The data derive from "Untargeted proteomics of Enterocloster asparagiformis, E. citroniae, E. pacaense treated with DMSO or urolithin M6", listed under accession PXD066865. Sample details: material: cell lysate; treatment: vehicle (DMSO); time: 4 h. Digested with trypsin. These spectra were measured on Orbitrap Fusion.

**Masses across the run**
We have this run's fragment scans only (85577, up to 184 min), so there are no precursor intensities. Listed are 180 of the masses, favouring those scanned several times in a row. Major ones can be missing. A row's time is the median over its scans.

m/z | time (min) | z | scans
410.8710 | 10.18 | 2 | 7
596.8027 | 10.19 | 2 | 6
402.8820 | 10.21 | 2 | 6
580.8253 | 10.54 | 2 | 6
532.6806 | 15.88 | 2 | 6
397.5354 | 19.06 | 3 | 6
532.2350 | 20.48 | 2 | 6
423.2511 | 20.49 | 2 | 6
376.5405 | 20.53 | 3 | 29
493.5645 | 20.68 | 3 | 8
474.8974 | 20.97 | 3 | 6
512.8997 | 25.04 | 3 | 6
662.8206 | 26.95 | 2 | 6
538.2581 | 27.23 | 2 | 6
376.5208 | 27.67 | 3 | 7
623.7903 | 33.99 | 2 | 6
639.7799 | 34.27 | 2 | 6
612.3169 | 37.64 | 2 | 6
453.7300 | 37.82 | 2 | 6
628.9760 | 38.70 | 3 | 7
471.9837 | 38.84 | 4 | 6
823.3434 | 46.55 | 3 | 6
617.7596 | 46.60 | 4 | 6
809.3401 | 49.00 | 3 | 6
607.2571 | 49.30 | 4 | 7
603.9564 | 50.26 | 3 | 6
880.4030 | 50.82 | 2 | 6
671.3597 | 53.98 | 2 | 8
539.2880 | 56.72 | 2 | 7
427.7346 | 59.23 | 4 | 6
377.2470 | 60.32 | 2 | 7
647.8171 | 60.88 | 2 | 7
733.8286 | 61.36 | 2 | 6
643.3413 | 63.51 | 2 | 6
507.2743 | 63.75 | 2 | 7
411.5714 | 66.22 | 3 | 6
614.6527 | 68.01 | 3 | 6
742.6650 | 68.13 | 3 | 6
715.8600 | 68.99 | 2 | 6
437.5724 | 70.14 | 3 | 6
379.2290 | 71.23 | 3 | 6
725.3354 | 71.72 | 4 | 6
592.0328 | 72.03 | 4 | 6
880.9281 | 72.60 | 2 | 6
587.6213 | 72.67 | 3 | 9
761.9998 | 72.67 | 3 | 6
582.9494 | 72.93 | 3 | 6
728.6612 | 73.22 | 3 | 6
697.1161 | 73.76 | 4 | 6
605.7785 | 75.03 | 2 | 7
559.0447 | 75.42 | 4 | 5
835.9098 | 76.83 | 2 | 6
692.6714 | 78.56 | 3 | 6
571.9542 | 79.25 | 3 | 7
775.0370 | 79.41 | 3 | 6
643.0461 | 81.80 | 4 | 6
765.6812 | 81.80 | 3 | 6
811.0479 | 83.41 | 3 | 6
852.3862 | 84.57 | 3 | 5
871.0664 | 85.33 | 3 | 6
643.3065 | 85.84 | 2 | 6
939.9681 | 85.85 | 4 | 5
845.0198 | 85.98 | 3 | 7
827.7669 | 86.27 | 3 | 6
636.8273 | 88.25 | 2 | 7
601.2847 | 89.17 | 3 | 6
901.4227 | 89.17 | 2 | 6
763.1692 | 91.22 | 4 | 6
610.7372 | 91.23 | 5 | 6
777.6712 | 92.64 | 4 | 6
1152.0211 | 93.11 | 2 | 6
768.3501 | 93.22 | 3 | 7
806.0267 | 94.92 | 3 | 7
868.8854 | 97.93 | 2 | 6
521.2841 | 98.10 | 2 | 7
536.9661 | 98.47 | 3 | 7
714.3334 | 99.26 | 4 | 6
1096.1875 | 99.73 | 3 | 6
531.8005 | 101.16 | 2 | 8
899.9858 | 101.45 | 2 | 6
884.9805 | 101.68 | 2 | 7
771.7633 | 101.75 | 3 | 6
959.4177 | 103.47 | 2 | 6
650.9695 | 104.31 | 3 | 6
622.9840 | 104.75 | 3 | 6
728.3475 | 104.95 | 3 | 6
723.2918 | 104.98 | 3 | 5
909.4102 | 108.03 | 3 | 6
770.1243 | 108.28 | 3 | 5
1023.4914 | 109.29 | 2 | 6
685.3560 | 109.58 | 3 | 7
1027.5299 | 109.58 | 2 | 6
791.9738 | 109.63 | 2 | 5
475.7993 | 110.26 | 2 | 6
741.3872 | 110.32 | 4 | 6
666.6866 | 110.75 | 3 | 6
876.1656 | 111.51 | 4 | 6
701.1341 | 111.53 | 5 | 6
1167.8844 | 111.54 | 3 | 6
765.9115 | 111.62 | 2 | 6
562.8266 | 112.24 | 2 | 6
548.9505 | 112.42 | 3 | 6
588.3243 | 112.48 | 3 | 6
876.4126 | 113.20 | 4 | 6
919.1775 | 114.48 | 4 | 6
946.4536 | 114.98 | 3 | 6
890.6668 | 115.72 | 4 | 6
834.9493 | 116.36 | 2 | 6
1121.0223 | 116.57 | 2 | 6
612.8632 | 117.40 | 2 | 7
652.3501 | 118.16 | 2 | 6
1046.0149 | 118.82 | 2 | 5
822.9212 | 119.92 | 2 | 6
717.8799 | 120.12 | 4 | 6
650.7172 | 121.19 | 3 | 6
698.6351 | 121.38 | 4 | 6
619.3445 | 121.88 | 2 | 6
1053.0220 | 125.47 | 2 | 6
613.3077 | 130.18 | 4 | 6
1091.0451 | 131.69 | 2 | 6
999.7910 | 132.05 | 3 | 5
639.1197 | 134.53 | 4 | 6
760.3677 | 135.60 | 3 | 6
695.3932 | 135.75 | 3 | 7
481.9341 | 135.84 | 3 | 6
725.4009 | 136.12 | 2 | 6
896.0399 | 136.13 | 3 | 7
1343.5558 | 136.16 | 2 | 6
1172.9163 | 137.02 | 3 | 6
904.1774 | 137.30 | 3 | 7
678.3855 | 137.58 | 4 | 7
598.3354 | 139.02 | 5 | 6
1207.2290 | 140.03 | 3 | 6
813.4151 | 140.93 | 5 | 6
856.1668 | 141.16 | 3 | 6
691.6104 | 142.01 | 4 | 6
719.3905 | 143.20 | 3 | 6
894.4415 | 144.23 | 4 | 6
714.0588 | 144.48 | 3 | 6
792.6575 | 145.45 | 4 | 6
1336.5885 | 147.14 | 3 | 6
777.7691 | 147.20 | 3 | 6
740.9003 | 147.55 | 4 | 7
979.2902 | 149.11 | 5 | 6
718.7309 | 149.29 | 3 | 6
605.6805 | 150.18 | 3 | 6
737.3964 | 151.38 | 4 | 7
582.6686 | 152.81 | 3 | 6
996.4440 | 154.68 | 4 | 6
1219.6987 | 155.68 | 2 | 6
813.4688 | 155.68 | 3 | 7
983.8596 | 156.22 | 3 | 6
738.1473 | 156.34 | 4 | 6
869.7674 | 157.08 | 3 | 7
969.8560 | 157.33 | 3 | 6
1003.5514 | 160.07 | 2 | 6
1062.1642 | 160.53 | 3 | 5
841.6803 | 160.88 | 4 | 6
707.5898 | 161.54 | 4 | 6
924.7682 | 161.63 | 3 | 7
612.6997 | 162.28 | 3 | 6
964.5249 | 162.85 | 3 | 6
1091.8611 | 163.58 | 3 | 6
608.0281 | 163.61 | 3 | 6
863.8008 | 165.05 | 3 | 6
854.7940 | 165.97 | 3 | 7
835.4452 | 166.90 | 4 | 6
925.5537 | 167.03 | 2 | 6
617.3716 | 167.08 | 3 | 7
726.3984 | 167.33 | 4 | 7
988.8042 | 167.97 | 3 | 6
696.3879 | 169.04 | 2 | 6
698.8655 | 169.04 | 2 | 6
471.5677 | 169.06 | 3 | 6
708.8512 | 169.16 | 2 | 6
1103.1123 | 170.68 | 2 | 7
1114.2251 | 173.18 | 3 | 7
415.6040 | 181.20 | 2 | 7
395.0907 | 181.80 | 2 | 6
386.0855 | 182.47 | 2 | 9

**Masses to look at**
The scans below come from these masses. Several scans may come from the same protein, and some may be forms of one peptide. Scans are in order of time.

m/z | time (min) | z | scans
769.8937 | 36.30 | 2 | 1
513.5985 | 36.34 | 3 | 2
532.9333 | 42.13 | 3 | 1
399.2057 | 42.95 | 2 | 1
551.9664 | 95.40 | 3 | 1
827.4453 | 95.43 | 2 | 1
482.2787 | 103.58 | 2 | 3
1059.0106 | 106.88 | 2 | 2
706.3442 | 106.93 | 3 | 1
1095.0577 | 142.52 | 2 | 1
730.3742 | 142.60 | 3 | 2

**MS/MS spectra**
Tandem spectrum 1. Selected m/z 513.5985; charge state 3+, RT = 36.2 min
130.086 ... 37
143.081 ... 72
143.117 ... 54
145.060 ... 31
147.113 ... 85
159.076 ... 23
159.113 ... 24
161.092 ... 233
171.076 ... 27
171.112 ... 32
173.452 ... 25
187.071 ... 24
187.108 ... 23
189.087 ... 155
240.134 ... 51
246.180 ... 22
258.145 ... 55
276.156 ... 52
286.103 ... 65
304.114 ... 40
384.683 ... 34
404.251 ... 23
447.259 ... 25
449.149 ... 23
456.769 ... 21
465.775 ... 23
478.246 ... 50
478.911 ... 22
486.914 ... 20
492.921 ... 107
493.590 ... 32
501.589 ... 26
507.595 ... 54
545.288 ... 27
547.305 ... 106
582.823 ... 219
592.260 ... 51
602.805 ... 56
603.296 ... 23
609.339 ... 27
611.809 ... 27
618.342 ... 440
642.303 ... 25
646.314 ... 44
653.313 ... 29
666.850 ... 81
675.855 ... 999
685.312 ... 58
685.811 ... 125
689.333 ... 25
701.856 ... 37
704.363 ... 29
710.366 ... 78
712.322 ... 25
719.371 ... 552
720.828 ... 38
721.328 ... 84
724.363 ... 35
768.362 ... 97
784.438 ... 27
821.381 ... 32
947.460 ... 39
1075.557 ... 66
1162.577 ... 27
Fragment ions:
* 130.086 = y1-NH3
* 143.081 = internal AA
* 147.113 = y1
* 159.076 = internal DA-CO
* 161.092 = a2
* 171.076 = b2-H2O
* 187.071 = internal DA
* 189.087 = b2
* 258.145 = y2-H2O
* 276.156 = y2
* 286.103 = b3-H2O
* 304.114 = b3
* 404.251 = y3
* 456.769 = y7-H2O²⁺
* 465.775 = y7²⁺
* 507.595 = p-H2O³⁺
* 547.305 = y8²⁺
* 582.823 = y9²⁺
* 609.339 = y10-H2O²⁺
* 618.342 = y10²⁺
* 666.850 = y11-H2O²⁺
* 675.855 = y11²⁺
* 710.366 = y12-H2O²⁺
* 719.371 = y12²⁺
Sequences that fit:
* TSDAAYREQLKEK 99%
Protein: TRAP transporter solute receptor, DctP family (CLOSTASPAR_00037, C0CSU3, [Clostridium] asparagiforme)

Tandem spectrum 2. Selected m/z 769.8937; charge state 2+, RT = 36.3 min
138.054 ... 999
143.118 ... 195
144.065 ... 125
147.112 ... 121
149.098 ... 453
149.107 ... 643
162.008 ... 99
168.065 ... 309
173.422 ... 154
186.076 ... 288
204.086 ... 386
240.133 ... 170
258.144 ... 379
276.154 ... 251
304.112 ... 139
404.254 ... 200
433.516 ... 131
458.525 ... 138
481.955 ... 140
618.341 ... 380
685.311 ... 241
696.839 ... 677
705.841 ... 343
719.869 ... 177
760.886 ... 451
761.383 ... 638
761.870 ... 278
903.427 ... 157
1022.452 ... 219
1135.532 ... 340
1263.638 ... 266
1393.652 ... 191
The same neutral mass as scan 1, in a different charge state and at about the same time. The peaks in common include scan 1's b3, y1, y2, y3 and y10²⁺.
Fragment ions:
* 147.112 = y1
* 258.144 = y2-H2O
* 276.154 = y2
* 304.112 = b3
* 404.254 = y3
* 618.341 = y10²⁺
* 696.839 = b12²⁺
* 760.886 = p-H2O²⁺
* 761.383 = p-NH3²⁺
* 1022.452 = b9
* 1135.532 = b10
* 1263.638 = b11
Sequences that fit:
* TSDAAYREQLKEK 90%
Protein: TRAP transporter solute receptor, DctP family (CLOSTASPAR_00037, C0CSU3, [Clostridium] asparagiforme)

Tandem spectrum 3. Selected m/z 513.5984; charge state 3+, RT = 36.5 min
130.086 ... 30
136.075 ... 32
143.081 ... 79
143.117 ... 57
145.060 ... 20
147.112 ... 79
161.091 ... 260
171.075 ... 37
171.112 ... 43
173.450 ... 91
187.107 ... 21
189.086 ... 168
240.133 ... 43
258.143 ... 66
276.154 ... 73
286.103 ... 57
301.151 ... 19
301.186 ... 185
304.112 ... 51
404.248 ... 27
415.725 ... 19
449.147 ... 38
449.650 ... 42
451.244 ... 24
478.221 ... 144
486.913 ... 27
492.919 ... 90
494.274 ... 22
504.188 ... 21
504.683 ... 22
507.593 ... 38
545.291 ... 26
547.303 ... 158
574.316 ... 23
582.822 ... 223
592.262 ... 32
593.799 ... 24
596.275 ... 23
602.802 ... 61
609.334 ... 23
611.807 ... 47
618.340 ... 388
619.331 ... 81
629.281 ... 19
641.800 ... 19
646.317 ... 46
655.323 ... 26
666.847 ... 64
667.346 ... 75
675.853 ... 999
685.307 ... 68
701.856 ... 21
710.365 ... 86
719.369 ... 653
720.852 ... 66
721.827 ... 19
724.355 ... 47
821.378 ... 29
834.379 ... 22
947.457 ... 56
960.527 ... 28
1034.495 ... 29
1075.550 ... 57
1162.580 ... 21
The same precursor as scan 1 and at about the same time. The peaks in common include that scan's y1, y2, y3, y8²⁺, y9²⁺, y10²⁺, y11²⁺ and y12²⁺.
Fragment ions:
* 130.086 = y1-NH3
* 136.075 = imm Y
* 143.081 = internal AA
* 147.112 = y1
* 161.091 = a2
* 171.075 = b2-H2O
* 189.086 = b2
* 258.143 = y2-H2O
* 276.154 = y2
* 286.103 = b3-H2O
* 304.112 = b3
* 404.248 = y3
* 507.593 = p-H2O³⁺
* 547.303 = y8²⁺
* 574.316 = y9-NH3²⁺
* 582.822 = y9²⁺
* 609.334 = y10-H2O²⁺
* 618.340 = y10²⁺
* 666.847 = y11-H2O²⁺
* 667.346 = y11-NH3²⁺
* 675.853 = y11²⁺
* 710.365 = y12-H2O²⁺
* 719.369 = y12²⁺
Sequences that fit:
* TSDAAYREQLKEK 99%
Protein: TRAP transporter solute receptor, DctP family (CLOSTASPAR_00037, C0CSU3, [Clostridium] asparagiforme)

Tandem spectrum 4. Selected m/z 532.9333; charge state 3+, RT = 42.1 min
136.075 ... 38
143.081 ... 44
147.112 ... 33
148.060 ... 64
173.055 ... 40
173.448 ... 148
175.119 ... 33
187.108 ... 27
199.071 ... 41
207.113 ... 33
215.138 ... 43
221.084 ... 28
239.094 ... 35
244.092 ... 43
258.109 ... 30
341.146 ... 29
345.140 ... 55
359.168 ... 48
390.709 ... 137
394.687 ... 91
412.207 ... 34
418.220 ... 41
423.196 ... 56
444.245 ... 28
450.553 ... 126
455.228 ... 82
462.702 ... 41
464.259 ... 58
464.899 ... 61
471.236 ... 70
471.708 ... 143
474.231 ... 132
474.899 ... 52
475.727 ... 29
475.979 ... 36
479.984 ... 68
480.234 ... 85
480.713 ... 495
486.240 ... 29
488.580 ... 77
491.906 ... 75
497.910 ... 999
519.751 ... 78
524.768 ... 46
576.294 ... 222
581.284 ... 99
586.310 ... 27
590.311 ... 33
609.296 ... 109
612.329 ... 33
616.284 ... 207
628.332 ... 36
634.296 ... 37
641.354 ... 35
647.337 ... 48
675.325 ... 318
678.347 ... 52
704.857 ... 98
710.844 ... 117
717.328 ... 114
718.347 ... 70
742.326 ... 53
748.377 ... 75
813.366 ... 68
Fragment ions:
* 136.075 = imm Y
* 147.112 = y1
* 444.245 = y3-H2O
* 647.337 = y10²⁺
* 704.857 = y11²⁺
* 717.328 = b12-NH3²⁺
* 748.377 = y12²⁺
Sequences that fit:
* TSDAAYREQLK(+58.01)EK 30%
* TSDAAYREQLKEK(+58.01) 5%
Protein: TRAP transporter solute receptor, DctP family (CLOSTASPAR_00037, C0CSU3, [Clostridium] asparagiforme), if the peptide is right

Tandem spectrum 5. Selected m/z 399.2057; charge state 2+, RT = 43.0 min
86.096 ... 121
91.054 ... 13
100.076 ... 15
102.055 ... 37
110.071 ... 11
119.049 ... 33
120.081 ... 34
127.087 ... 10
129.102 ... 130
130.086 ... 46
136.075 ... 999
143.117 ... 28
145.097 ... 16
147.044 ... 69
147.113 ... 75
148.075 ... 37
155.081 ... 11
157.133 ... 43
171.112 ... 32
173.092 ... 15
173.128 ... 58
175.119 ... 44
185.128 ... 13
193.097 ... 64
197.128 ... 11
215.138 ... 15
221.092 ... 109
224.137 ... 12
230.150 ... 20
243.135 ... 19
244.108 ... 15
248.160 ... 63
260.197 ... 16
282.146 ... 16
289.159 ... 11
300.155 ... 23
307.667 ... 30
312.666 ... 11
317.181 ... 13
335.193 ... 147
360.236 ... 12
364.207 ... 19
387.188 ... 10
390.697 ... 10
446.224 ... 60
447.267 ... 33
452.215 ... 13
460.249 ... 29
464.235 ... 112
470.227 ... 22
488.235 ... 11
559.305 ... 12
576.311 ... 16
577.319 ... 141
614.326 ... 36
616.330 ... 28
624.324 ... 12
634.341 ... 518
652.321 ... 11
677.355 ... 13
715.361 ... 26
Fragment ions:
* 86.096 = imm L/I
* 102.055 = imm E
* 129.102 = y1-H2O
* 130.086 = y1-NH3
* 136.075 = imm Y
* 143.117 = internal GL-CO
* 147.113 = y1
* 171.112 = internal GL
* 193.097 = a2
* 215.138 = internal LE-CO
* 221.092 = b2
* 230.150 = y2-H2O
* 243.135 = internal LE
* 248.160 = y2
* 282.146 = internal GLE-H2O
* 300.155 = internal GLE
* 317.181 = y3-H2O
* 335.193 = y3
* 387.188 = internal GLES
* 446.224 = y4-H2O
* 464.235 = y4
* 559.305 = y5-H2O
* 577.319 = y5
* 616.330 = y6-H2O
* 634.341 = y6
Sequences that fit:
* YGLESTK 99%
Protein: TRAP transporter solute receptor, DctP family (CLOSTASPAR_00037, C0CSU3, [Clostridium] asparagiforme)

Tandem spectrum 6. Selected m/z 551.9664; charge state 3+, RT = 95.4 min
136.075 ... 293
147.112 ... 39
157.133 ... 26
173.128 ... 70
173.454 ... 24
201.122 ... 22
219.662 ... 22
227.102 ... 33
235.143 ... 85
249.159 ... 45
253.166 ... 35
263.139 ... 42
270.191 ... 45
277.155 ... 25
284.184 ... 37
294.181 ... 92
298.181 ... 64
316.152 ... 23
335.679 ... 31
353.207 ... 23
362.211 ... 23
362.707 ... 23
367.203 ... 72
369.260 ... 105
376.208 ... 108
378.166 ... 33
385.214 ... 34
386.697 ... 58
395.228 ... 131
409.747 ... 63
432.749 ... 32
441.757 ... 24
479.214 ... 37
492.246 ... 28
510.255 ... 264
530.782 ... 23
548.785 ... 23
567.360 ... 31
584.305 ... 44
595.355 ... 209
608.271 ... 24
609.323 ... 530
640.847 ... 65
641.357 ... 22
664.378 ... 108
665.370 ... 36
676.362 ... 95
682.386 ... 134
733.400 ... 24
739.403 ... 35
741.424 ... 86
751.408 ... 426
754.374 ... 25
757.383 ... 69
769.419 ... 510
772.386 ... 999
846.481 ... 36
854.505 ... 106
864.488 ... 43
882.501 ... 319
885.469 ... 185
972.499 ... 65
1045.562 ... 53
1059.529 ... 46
Fragment ions:
* 136.075 = imm Y
* 147.112 = y1
* 173.128 = internal SL-CO
* 201.122 = internal SL
* 227.102 = internal PE
* 235.143 = internal YV-CO
* 253.166 = b2-NH3
* 263.139 = internal YV
* 270.191 = b2
* 277.155 = y2-NH3
* 294.181 = y2
* 298.181 = b5²⁺
* 316.152 = internal VDT
* 369.260 = b3
* 376.208 = b7-H2O²⁺
* 378.166 = internal YVD
* 385.214 = b7²⁺
* 386.697 = y6²⁺
* 395.228 = y3
* 432.749 = b8-H2O²⁺
* 441.757 = b8²⁺
* 479.214 = internal YVDT
* 492.246 = y4-H2O
* 510.255 = y4
* 567.360 = a5
* 595.355 = b5
* 609.323 = y5
* 664.378 = b6-H2O
* 682.386 = b6
* 741.424 = a7
* 751.408 = b7-H2O
* 754.374 = y6-H2O
* 769.419 = b7
* 772.386 = y6
* 854.505 = a8
* 864.488 = b8-H2O
* 882.501 = b8
* 885.469 = y7
* 972.499 = y8
* 1045.562 = b9
* 1059.529 = y9
Sequences that fit:
* IRVPESSLYVDTFK 99%
Protein: TRAP transporter solute receptor, DctP family (CLOSTASPAR_00037, C0CSU3, [Clostridium] asparagiforme)

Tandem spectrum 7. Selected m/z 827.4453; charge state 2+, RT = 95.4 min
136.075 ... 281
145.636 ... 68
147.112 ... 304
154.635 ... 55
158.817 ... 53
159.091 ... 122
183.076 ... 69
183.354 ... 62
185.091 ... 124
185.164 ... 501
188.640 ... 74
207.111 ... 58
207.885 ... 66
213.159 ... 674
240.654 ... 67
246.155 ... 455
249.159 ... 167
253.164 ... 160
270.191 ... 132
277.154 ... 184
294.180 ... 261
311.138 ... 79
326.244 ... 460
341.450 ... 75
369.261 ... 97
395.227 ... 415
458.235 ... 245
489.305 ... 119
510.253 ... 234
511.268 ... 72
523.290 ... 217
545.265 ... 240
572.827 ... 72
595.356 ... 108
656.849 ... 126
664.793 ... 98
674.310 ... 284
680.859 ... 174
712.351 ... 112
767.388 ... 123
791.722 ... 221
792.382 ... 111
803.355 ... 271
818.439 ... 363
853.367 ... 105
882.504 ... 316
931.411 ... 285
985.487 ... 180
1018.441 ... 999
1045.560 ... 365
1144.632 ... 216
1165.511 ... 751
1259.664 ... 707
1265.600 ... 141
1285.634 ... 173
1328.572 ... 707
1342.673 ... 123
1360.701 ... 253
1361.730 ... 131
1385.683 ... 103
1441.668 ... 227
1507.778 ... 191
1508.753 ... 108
The same neutral mass as scan 6, in a different charge state and at about the same time. Recurring here: that scan's b3, b5, b8, b9, y1, y2, y3 and y4.
Fragment ions:
* 136.075 = imm Y
* 147.112 = y1
* 253.164 = b2-NH3
* 270.191 = b2
* 277.154 = y2-NH3
* 294.180 = y2
* 369.261 = b3
* 395.227 = y3
* 510.253 = y4
* 523.290 = b9²⁺
* 572.827 = b10²⁺
* 595.356 = b5
* 680.859 = b12²⁺
* 818.439 = p-H2O²⁺
* 882.504 = b8
* 1045.560 = b9
* 1144.632 = b10
* 1259.664 = b11
* 1285.634 = y11
* 1342.673 = b12-H2O
* 1360.701 = b12
* 1507.778 = b13
Sequences that fit:
* IRVPESSLYVDTFK 99%
Protein: TRAP transporter solute receptor, DctP family (CLOSTASPAR_00037, C0CSU3, [Clostridium] asparagiforme)
Apparently also in the isolation window: VIIYFSQEESPDAR, 2+, precursor 827.41. Ions: b2 213.159, y2 246.155, b3 326.244, y4 458.235, b4 489.305, y5 545.265, y6 674.310, y7 803.355, y8 931.411, y9 1018.441, y10 1165.511, y11 1328.572

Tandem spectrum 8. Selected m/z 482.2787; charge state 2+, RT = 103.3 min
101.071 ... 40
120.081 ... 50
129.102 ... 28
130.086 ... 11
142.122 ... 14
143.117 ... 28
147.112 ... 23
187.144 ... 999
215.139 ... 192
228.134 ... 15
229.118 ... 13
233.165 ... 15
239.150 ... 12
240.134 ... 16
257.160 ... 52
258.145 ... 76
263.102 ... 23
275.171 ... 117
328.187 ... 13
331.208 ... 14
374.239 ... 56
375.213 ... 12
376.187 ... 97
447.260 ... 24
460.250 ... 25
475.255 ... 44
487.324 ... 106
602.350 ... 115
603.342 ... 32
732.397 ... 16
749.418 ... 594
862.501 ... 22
Fragment ions:
* 101.071 = imm Q
* 120.081 = imm F
* 129.102 = y1-H2O
* 130.086 = y1-NH3
* 147.112 = y1
* 187.144 = a2
* 215.139 = b2
* 228.134 = internal VQ
* 229.118 = internal DL
* 257.160 = y2-H2O
* 258.145 = y2-NH3
* 263.102 = internal FD
* 275.171 = y2
* 328.187 = internal DLV
* 374.239 = y3
* 375.213 = y6²⁺
* 376.187 = internal LFD
* 475.255 = internal FDLV
* 487.324 = y4
* 602.350 = y5
* 732.397 = y6-NH3
* 749.418 = y6
* 862.501 = y7
Sequences that fit:
* TLFDLVQK 99%
Protein: TRAP transporter solute receptor, DctP family (CLOSTASPAR_00037, C0CSU3, [Clostridium] asparagiforme)

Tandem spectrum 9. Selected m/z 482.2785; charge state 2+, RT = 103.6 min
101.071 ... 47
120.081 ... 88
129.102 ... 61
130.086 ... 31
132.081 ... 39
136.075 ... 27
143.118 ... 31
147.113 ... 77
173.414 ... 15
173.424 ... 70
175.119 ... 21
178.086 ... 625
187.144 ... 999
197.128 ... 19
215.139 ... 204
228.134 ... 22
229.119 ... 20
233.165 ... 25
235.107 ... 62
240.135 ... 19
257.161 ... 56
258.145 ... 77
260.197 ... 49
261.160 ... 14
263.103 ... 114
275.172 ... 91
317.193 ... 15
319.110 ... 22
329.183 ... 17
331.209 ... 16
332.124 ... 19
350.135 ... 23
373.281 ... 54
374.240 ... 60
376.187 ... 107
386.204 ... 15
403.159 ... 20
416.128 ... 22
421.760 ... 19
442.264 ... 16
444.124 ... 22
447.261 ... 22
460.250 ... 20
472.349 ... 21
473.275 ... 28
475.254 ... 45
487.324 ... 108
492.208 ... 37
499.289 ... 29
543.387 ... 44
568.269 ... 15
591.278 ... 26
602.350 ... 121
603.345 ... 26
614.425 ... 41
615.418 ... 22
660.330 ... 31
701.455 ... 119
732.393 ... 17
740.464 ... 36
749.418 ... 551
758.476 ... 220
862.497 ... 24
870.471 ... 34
The same precursor as scan 8 and at about the same time. Recurring here: scan 8's b2, y1, y2, y3, y4, y5, y6 and y7.
Fragment ions:
* 101.071 = imm Q
* 120.081 = imm F
* 129.102 = y1-H2O
* 130.086 = y1-NH3
* 147.113 = y1
* 187.144 = a2
* 197.128 = b2-H2O
* 215.139 = b2
* 228.134 = internal VQ
* 229.119 = internal DL
* 233.165 = internal LF-CO
* 257.161 = y2-H2O
* 258.145 = y2-NH3
* 261.160 = internal LF
* 275.172 = y2
* 374.240 = y3
* 376.187 = internal LFD
* 473.275 = p-H2O²⁺
* 475.254 = internal FDLV
* 487.324 = y4
* 602.350 = y5
* 732.393 = y6-NH3
* 749.418 = y6
* 862.497 = y7
Sequences that fit:
* TLFDLVQK 99%
Protein: TRAP transporter solute receptor, DctP family (CLOSTASPAR_00037, C0CSU3, [Clostridium] asparagiforme)
Apparently also in the isolation window: FDTGAIVLK, 2+, precursor 482.28. Ions: y2 260.197, b2 263.103, y4 472.349, b5 492.208, y5 543.387, y7 701.455

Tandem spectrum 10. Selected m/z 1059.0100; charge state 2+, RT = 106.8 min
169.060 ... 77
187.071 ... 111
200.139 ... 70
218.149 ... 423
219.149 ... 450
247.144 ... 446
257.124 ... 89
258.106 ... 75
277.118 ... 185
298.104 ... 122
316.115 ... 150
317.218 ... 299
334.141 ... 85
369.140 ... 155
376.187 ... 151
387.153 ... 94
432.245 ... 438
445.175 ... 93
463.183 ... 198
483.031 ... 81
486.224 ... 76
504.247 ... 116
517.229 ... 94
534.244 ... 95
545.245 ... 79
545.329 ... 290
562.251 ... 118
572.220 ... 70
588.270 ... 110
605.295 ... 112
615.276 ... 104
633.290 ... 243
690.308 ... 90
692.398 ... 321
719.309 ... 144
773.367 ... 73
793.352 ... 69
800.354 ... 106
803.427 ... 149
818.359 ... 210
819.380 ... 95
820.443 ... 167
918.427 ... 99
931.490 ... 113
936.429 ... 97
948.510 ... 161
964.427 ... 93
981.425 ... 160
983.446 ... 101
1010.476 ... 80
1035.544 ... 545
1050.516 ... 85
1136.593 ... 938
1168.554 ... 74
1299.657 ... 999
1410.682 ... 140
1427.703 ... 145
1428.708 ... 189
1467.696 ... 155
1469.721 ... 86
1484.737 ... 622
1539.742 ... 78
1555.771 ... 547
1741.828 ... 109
Fragment ions:
* 169.060 = internal EG-H2O
* 187.071 = internal EG
* 200.139 = y2-H2O
* 218.149 = y2
* 219.149 = a2
* 247.144 = b2
* 257.124 = internal QQ
* 258.106 = internal GEA
* 277.118 = internal FE
* 298.104 = internal EGE-H2O
* 316.115 = internal EGE
* 317.218 = y3
* 334.141 = internal FEG
* 376.187 = b3
* 387.153 = internal EGEA
* 432.245 = y4
* 463.183 = internal FEGE
* 504.247 = internal QFLD
* 545.329 = y5
* 562.251 = b5
* 605.295 = a6
* 615.276 = b6-H2O
* 633.290 = b6
* 690.308 = b7
* 692.398 = y6
* 800.354 = b8-H2O
* 803.427 = y7-NH3
* 818.359 = b8
* 931.490 = y8-NH3
* 948.510 = y8
* 981.425 = b9
* 1035.544 = y9
* 1136.593 = y10
* 1299.657 = y11
* 1410.682 = y12-NH3
* 1427.703 = y12
* 1428.708 = y12+i
* 1467.696 = y13-NH3
* 1484.737 = y13
* 1555.771 = y14
* 1741.828 = y16
Sequences that fit:
* VFEGEAGQYTSQQFLDVAK 99%
Protein: TRAP transporter solute receptor, DctP family (CLOSTASPAR_00037, C0CSU3, [Clostridium] asparagiforme)

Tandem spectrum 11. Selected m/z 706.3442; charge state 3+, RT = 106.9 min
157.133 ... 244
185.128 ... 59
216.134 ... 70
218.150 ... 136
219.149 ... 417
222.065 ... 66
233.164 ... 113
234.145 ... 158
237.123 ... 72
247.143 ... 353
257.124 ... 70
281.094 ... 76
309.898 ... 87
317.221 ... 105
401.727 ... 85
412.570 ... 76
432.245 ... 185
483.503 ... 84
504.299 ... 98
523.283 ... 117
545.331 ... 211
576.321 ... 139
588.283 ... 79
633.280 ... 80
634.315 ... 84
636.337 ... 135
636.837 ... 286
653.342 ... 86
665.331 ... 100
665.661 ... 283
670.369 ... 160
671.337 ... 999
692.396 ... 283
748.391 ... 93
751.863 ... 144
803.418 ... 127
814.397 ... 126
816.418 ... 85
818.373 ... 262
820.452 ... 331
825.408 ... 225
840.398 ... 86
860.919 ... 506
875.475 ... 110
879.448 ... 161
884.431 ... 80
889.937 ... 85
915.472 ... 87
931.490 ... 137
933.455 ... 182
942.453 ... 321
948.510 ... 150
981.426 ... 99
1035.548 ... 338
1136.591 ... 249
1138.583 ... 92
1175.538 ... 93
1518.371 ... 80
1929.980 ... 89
The same neutral mass as scan 10, at another charge and at about the same time. Shared peaks include scan 10's y2, y3, y4, y5, y6, y8, y9 and y10.
Fragment ions:
* 218.150 = y2
* 219.149 = a2
* 247.143 = b2
* 257.124 = internal AGQ
* 317.221 = y3
* 401.727 = y7-H2O²⁺
* 432.245 = y4
* 545.331 = y5
* 633.280 = b6
* 692.396 = y6
* 803.418 = y7-NH3
* 818.373 = b8
* 820.452 = y7
* 931.490 = y8-NH3
* 948.510 = y8
* 981.426 = b9
* 1035.548 = y9
* 1136.591 = y10
Sequences that fit:
* VFEGEAGQYTSQQFLDVAK 99%
Protein: TRAP transporter solute receptor, DctP family (CLOSTASPAR_00037, C0CSU3, [Clostridium] asparagiforme)

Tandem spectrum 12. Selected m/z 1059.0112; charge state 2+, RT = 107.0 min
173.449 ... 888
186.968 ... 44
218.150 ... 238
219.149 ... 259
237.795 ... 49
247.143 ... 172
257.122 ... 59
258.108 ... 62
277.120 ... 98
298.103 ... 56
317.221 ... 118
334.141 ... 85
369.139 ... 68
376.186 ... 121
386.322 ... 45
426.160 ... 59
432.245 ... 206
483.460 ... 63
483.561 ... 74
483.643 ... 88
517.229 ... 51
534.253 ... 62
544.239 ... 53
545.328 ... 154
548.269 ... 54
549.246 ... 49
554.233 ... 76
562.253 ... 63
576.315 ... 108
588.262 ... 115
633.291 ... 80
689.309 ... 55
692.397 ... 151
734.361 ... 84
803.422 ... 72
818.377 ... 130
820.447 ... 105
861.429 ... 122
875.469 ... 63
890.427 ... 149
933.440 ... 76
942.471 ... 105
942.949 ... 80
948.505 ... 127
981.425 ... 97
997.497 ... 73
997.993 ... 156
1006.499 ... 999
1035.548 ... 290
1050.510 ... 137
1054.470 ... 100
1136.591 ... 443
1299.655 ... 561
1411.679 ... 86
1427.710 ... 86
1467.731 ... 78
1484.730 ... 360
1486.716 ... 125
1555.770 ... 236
The same precursor as scan 10 and at about the same time. Shared peaks include that scan's y6, y8, y9, y10, y11, y12, y13 and y14.
Fragment ions:
* 218.150 = y2
* 219.149 = a2
* 247.143 = b2
* 257.122 = internal QQ
* 258.108 = internal GEA
* 277.120 = internal FE
* 317.221 = y3
* 334.141 = internal FEG
* 376.186 = b3
* 432.245 = y4
* 534.253 = a5
* 544.239 = b5-H2O
* 545.328 = y5
* 562.253 = b5
* 633.291 = b6
* 692.397 = y6
* 734.361 = y13-NH3²⁺
* 803.422 = y7-NH3
* 818.377 = b8
* 820.447 = y7
* 948.505 = y8
* 981.425 = b9
* 1035.548 = y9
* 1050.510 = p-NH3²⁺
* 1136.591 = y10
* 1299.655 = y11
* 1427.710 = y12
* 1484.730 = y13
* 1555.770 = y14
Sequences that fit:
* VFEGEAGQYTSQQFLDVAK 99%
Protein: TRAP transporter solute receptor, DctP family (CLOSTASPAR_00037, C0CSU3, [Clostridium] asparagiforme)

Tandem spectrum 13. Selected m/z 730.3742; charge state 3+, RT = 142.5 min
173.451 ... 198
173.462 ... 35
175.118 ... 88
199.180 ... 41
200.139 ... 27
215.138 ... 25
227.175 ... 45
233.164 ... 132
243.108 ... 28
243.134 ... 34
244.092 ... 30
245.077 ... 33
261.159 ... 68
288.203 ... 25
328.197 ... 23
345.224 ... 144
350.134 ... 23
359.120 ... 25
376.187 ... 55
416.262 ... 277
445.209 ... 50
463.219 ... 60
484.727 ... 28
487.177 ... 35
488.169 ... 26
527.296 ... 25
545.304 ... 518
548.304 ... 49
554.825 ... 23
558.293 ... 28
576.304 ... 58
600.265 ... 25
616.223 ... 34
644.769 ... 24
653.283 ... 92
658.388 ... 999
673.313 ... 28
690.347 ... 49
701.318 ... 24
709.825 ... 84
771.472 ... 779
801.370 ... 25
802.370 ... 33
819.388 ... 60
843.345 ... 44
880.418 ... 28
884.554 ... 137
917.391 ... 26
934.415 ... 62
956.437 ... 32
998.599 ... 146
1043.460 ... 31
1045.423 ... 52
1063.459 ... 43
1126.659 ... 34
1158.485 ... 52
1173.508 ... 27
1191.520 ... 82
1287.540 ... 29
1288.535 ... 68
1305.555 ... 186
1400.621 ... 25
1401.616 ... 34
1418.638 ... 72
Fragment ions:
* 175.118 = y1
* 199.180 = internal LL-CO
* 215.138 = internal LE-CO
* 227.175 = internal LL
* 233.164 = a2
* 243.108 = internal QN
* 243.134 = internal LE
* 244.092 = internal NE
* 245.077 = internal ED
* 261.159 = b2
* 288.203 = y2
* 328.197 = y3-NH3
* 345.224 = y3
* 350.134 = internal FDS
* 359.120 = internal NED
* 376.187 = b3
* 416.262 = y4
* 445.209 = b4-H2O
* 463.219 = b4
* 487.177 = internal DEQN
* 527.296 = y5-H2O
* 545.304 = y5
* 548.304 = a5
* 554.825 = y10-H2O²⁺
* 558.293 = b5-H2O
* 576.304 = b5
* 658.388 = y6
* 673.313 = b6-NH3
* 690.347 = b6
* 771.472 = y7
* 801.370 = b7-H2O
* 819.388 = b7
* 884.554 = y8
* 917.391 = b8-NH3
* 934.415 = b8
* 998.599 = y9
* 1063.459 = b9
* 1126.659 = y10
* 1173.508 = b10-H2O
* 1191.520 = b10
* 1287.540 = b11-H2O
* 1288.535 = b11-NH3
* 1305.555 = b11
* 1400.621 = b12-H2O
* 1401.616 = b12-NH3
* 1418.638 = b12
Sequences that fit:
* IFDSLNEDEQNLLLEAGLR 99%
Protein: TRAP transporter solute receptor, DctP family (CLOSTASPAR_00037, C0CSU3, [Clostridium] asparagiforme)

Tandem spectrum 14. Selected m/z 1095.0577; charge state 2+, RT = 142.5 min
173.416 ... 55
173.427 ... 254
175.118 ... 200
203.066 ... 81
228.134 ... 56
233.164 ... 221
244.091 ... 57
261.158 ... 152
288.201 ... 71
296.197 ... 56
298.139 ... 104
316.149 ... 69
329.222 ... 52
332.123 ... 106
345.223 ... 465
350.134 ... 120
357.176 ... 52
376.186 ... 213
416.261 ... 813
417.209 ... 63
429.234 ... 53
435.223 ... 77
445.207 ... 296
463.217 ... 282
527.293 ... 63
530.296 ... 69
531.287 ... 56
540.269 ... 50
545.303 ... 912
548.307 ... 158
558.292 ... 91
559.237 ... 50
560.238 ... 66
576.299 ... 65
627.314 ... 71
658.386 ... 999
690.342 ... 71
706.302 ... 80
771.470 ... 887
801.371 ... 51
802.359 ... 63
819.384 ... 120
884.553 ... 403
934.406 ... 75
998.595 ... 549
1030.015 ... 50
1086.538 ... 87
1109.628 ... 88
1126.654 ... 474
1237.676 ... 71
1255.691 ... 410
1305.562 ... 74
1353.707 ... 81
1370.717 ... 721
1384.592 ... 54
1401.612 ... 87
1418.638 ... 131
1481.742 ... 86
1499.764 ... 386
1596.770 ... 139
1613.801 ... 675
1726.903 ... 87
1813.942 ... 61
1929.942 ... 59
Same neutral mass as scan 13, at another charge and at about the same time. Shared peaks include that scan's y3, y4, y5, y6, y7, y8, y9 and y10.
Fragment ions:
* 175.118 = y1
* 203.066 = internal DS
* 228.134 = internal LN
* 233.164 = a2
* 244.091 = internal NE
* 261.158 = b2
* 288.201 = y2
* 298.139 = internal DSL-H2O
* 316.149 = internal DSL
* 332.123 = internal FDS-H2O
* 345.223 = y3
* 350.134 = internal FDS
* 357.176 = internal LNE
* 376.186 = b3
* 416.261 = y4
* 435.223 = a4
* 445.207 = b4-H2O
* 463.217 = b4
* 527.293 = y5-H2O
* 545.303 = y5
* 548.307 = a5
* 558.292 = b5-H2O
* 576.299 = b5
* 658.386 = y6
* 690.342 = b6
* 771.470 = y7
* 801.371 = b7-H2O
* 802.359 = b7-NH3
* 819.384 = b7
* 884.553 = y8
* 934.406 = b8
* 998.595 = y9
* 1086.538 = p-NH3²⁺
* 1109.628 = y10-NH3
* 1126.654 = y10
* 1237.676 = y11-H2O
* 1255.691 = y11
* 1305.562 = b11
* 1353.707 = y12-NH3
* 1370.717 = y12
* 1401.612 = b12-NH3
* 1418.638 = b12
* 1481.742 = y13-H2O
* 1499.764 = y13
* 1596.770 = y14-NH3
* 1613.801 = y14
* 1726.903 = y15
Sequences that fit:
* IFDSLNEDEQNLLLEAGLR 99%
Protein: TRAP transporter solute receptor, DctP family (CLOSTASPAR_00037, C0CSU3, [Clostridium] asparagiforme)

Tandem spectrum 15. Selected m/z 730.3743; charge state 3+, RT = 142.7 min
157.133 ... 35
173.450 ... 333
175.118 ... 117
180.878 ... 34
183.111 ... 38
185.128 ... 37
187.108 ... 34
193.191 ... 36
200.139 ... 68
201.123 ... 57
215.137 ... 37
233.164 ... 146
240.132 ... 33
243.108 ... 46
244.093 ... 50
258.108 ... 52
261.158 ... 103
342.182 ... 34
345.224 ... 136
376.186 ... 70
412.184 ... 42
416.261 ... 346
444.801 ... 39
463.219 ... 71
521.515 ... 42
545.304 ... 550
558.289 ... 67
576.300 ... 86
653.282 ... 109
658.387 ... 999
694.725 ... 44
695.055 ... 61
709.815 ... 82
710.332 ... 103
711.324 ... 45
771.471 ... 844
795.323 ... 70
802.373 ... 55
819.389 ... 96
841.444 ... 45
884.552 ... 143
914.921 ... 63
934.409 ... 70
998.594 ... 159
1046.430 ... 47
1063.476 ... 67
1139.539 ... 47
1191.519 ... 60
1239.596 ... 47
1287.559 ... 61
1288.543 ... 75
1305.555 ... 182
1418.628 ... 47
Same neutral mass as scan 14, in a different charge state and at about the same time. Recurring here: scan 14's y1, y3, y4, y5, y6, y7, y8 and y9.
Fragment ions:
* 175.118 = y1
* 183.111 = internal SL-H2O
* 201.123 = internal SL
* 233.164 = a2
* 243.108 = internal QN
* 244.093 = internal NE
* 258.108 = internal EQ
* 261.158 = b2
* 345.224 = y3
* 376.186 = b3
* 416.261 = y4
* 463.219 = b4
* 545.304 = y5
* 558.289 = b5-H2O
* 576.300 = b5
* 658.387 = y6
* 771.471 = y7
* 802.373 = b7-NH3
* 819.389 = b7
* 884.552 = y8
* 934.409 = b8
* 998.594 = y9
* 1046.430 = b9-NH3
* 1063.476 = b9
* 1191.519 = b10
* 1287.559 = b11-H2O
* 1288.543 = b11-NH3
* 1305.555 = b11
* 1418.628 = b12
Sequences that fit:
* IFDSLNEDEQNLLLEAGLR 99%
Protein: TRAP transporter solute receptor, DctP family (CLOSTASPAR_00037, C0CSU3, [Clostridium] asparagiforme)

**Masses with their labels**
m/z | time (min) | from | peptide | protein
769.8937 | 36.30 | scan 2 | TSDAAYREQLKEK | TRAP transporter solute receptor, DctP family (C0CSU3)
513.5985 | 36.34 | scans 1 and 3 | TSDAAYREQLKEK | TRAP transporter solute receptor, DctP family (C0CSU3)
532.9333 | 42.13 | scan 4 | TSDAAYREQLK(+58.01)EK (only a guess) | TRAP transporter solute receptor, DctP family (C0CSU3), if the peptide is right
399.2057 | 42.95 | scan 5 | YGLESTK | TRAP transporter solute receptor, DctP family (C0CSU3)
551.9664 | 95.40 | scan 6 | IRVPESSLYVDTFK | TRAP transporter solute receptor, DctP family (C0CSU3)
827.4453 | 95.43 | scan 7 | IRVPESSLYVDTFK | TRAP transporter solute receptor, DctP family (C0CSU3)
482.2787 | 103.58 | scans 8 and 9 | TLFDLVQK | TRAP transporter solute receptor, DctP family (C0CSU3)
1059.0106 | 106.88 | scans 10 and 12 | VFEGEAGQYTSQQFLDVAK | TRAP transporter solute receptor, DctP family (C0CSU3)
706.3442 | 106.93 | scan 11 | VFEGEAGQYTSQQFLDVAK | TRAP transporter solute receptor, DctP family (C0CSU3)
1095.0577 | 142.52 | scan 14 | IFDSLNEDEQNLLLEAGLR | TRAP transporter solute receptor, DctP family (C0CSU3)
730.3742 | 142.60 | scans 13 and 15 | IFDSLNEDEQNLLLEAGLR | TRAP transporter solute receptor, DctP family (C0CSU3)

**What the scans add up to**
- Scans 1, 2, 3, 5, 6, 7, 8, 9, 10, 11, 12, 13, 14 and 15: 6 peptides of TRAP transporter solute receptor, DctP family (CLOSTASPAR_00037, C0CSU3, [Clostridium] asparagiforme). These scans cover residues 174-192, 223-236, 299-317, 321-340 and 371-378 of its 380 residues. Scan 4 may belong here too.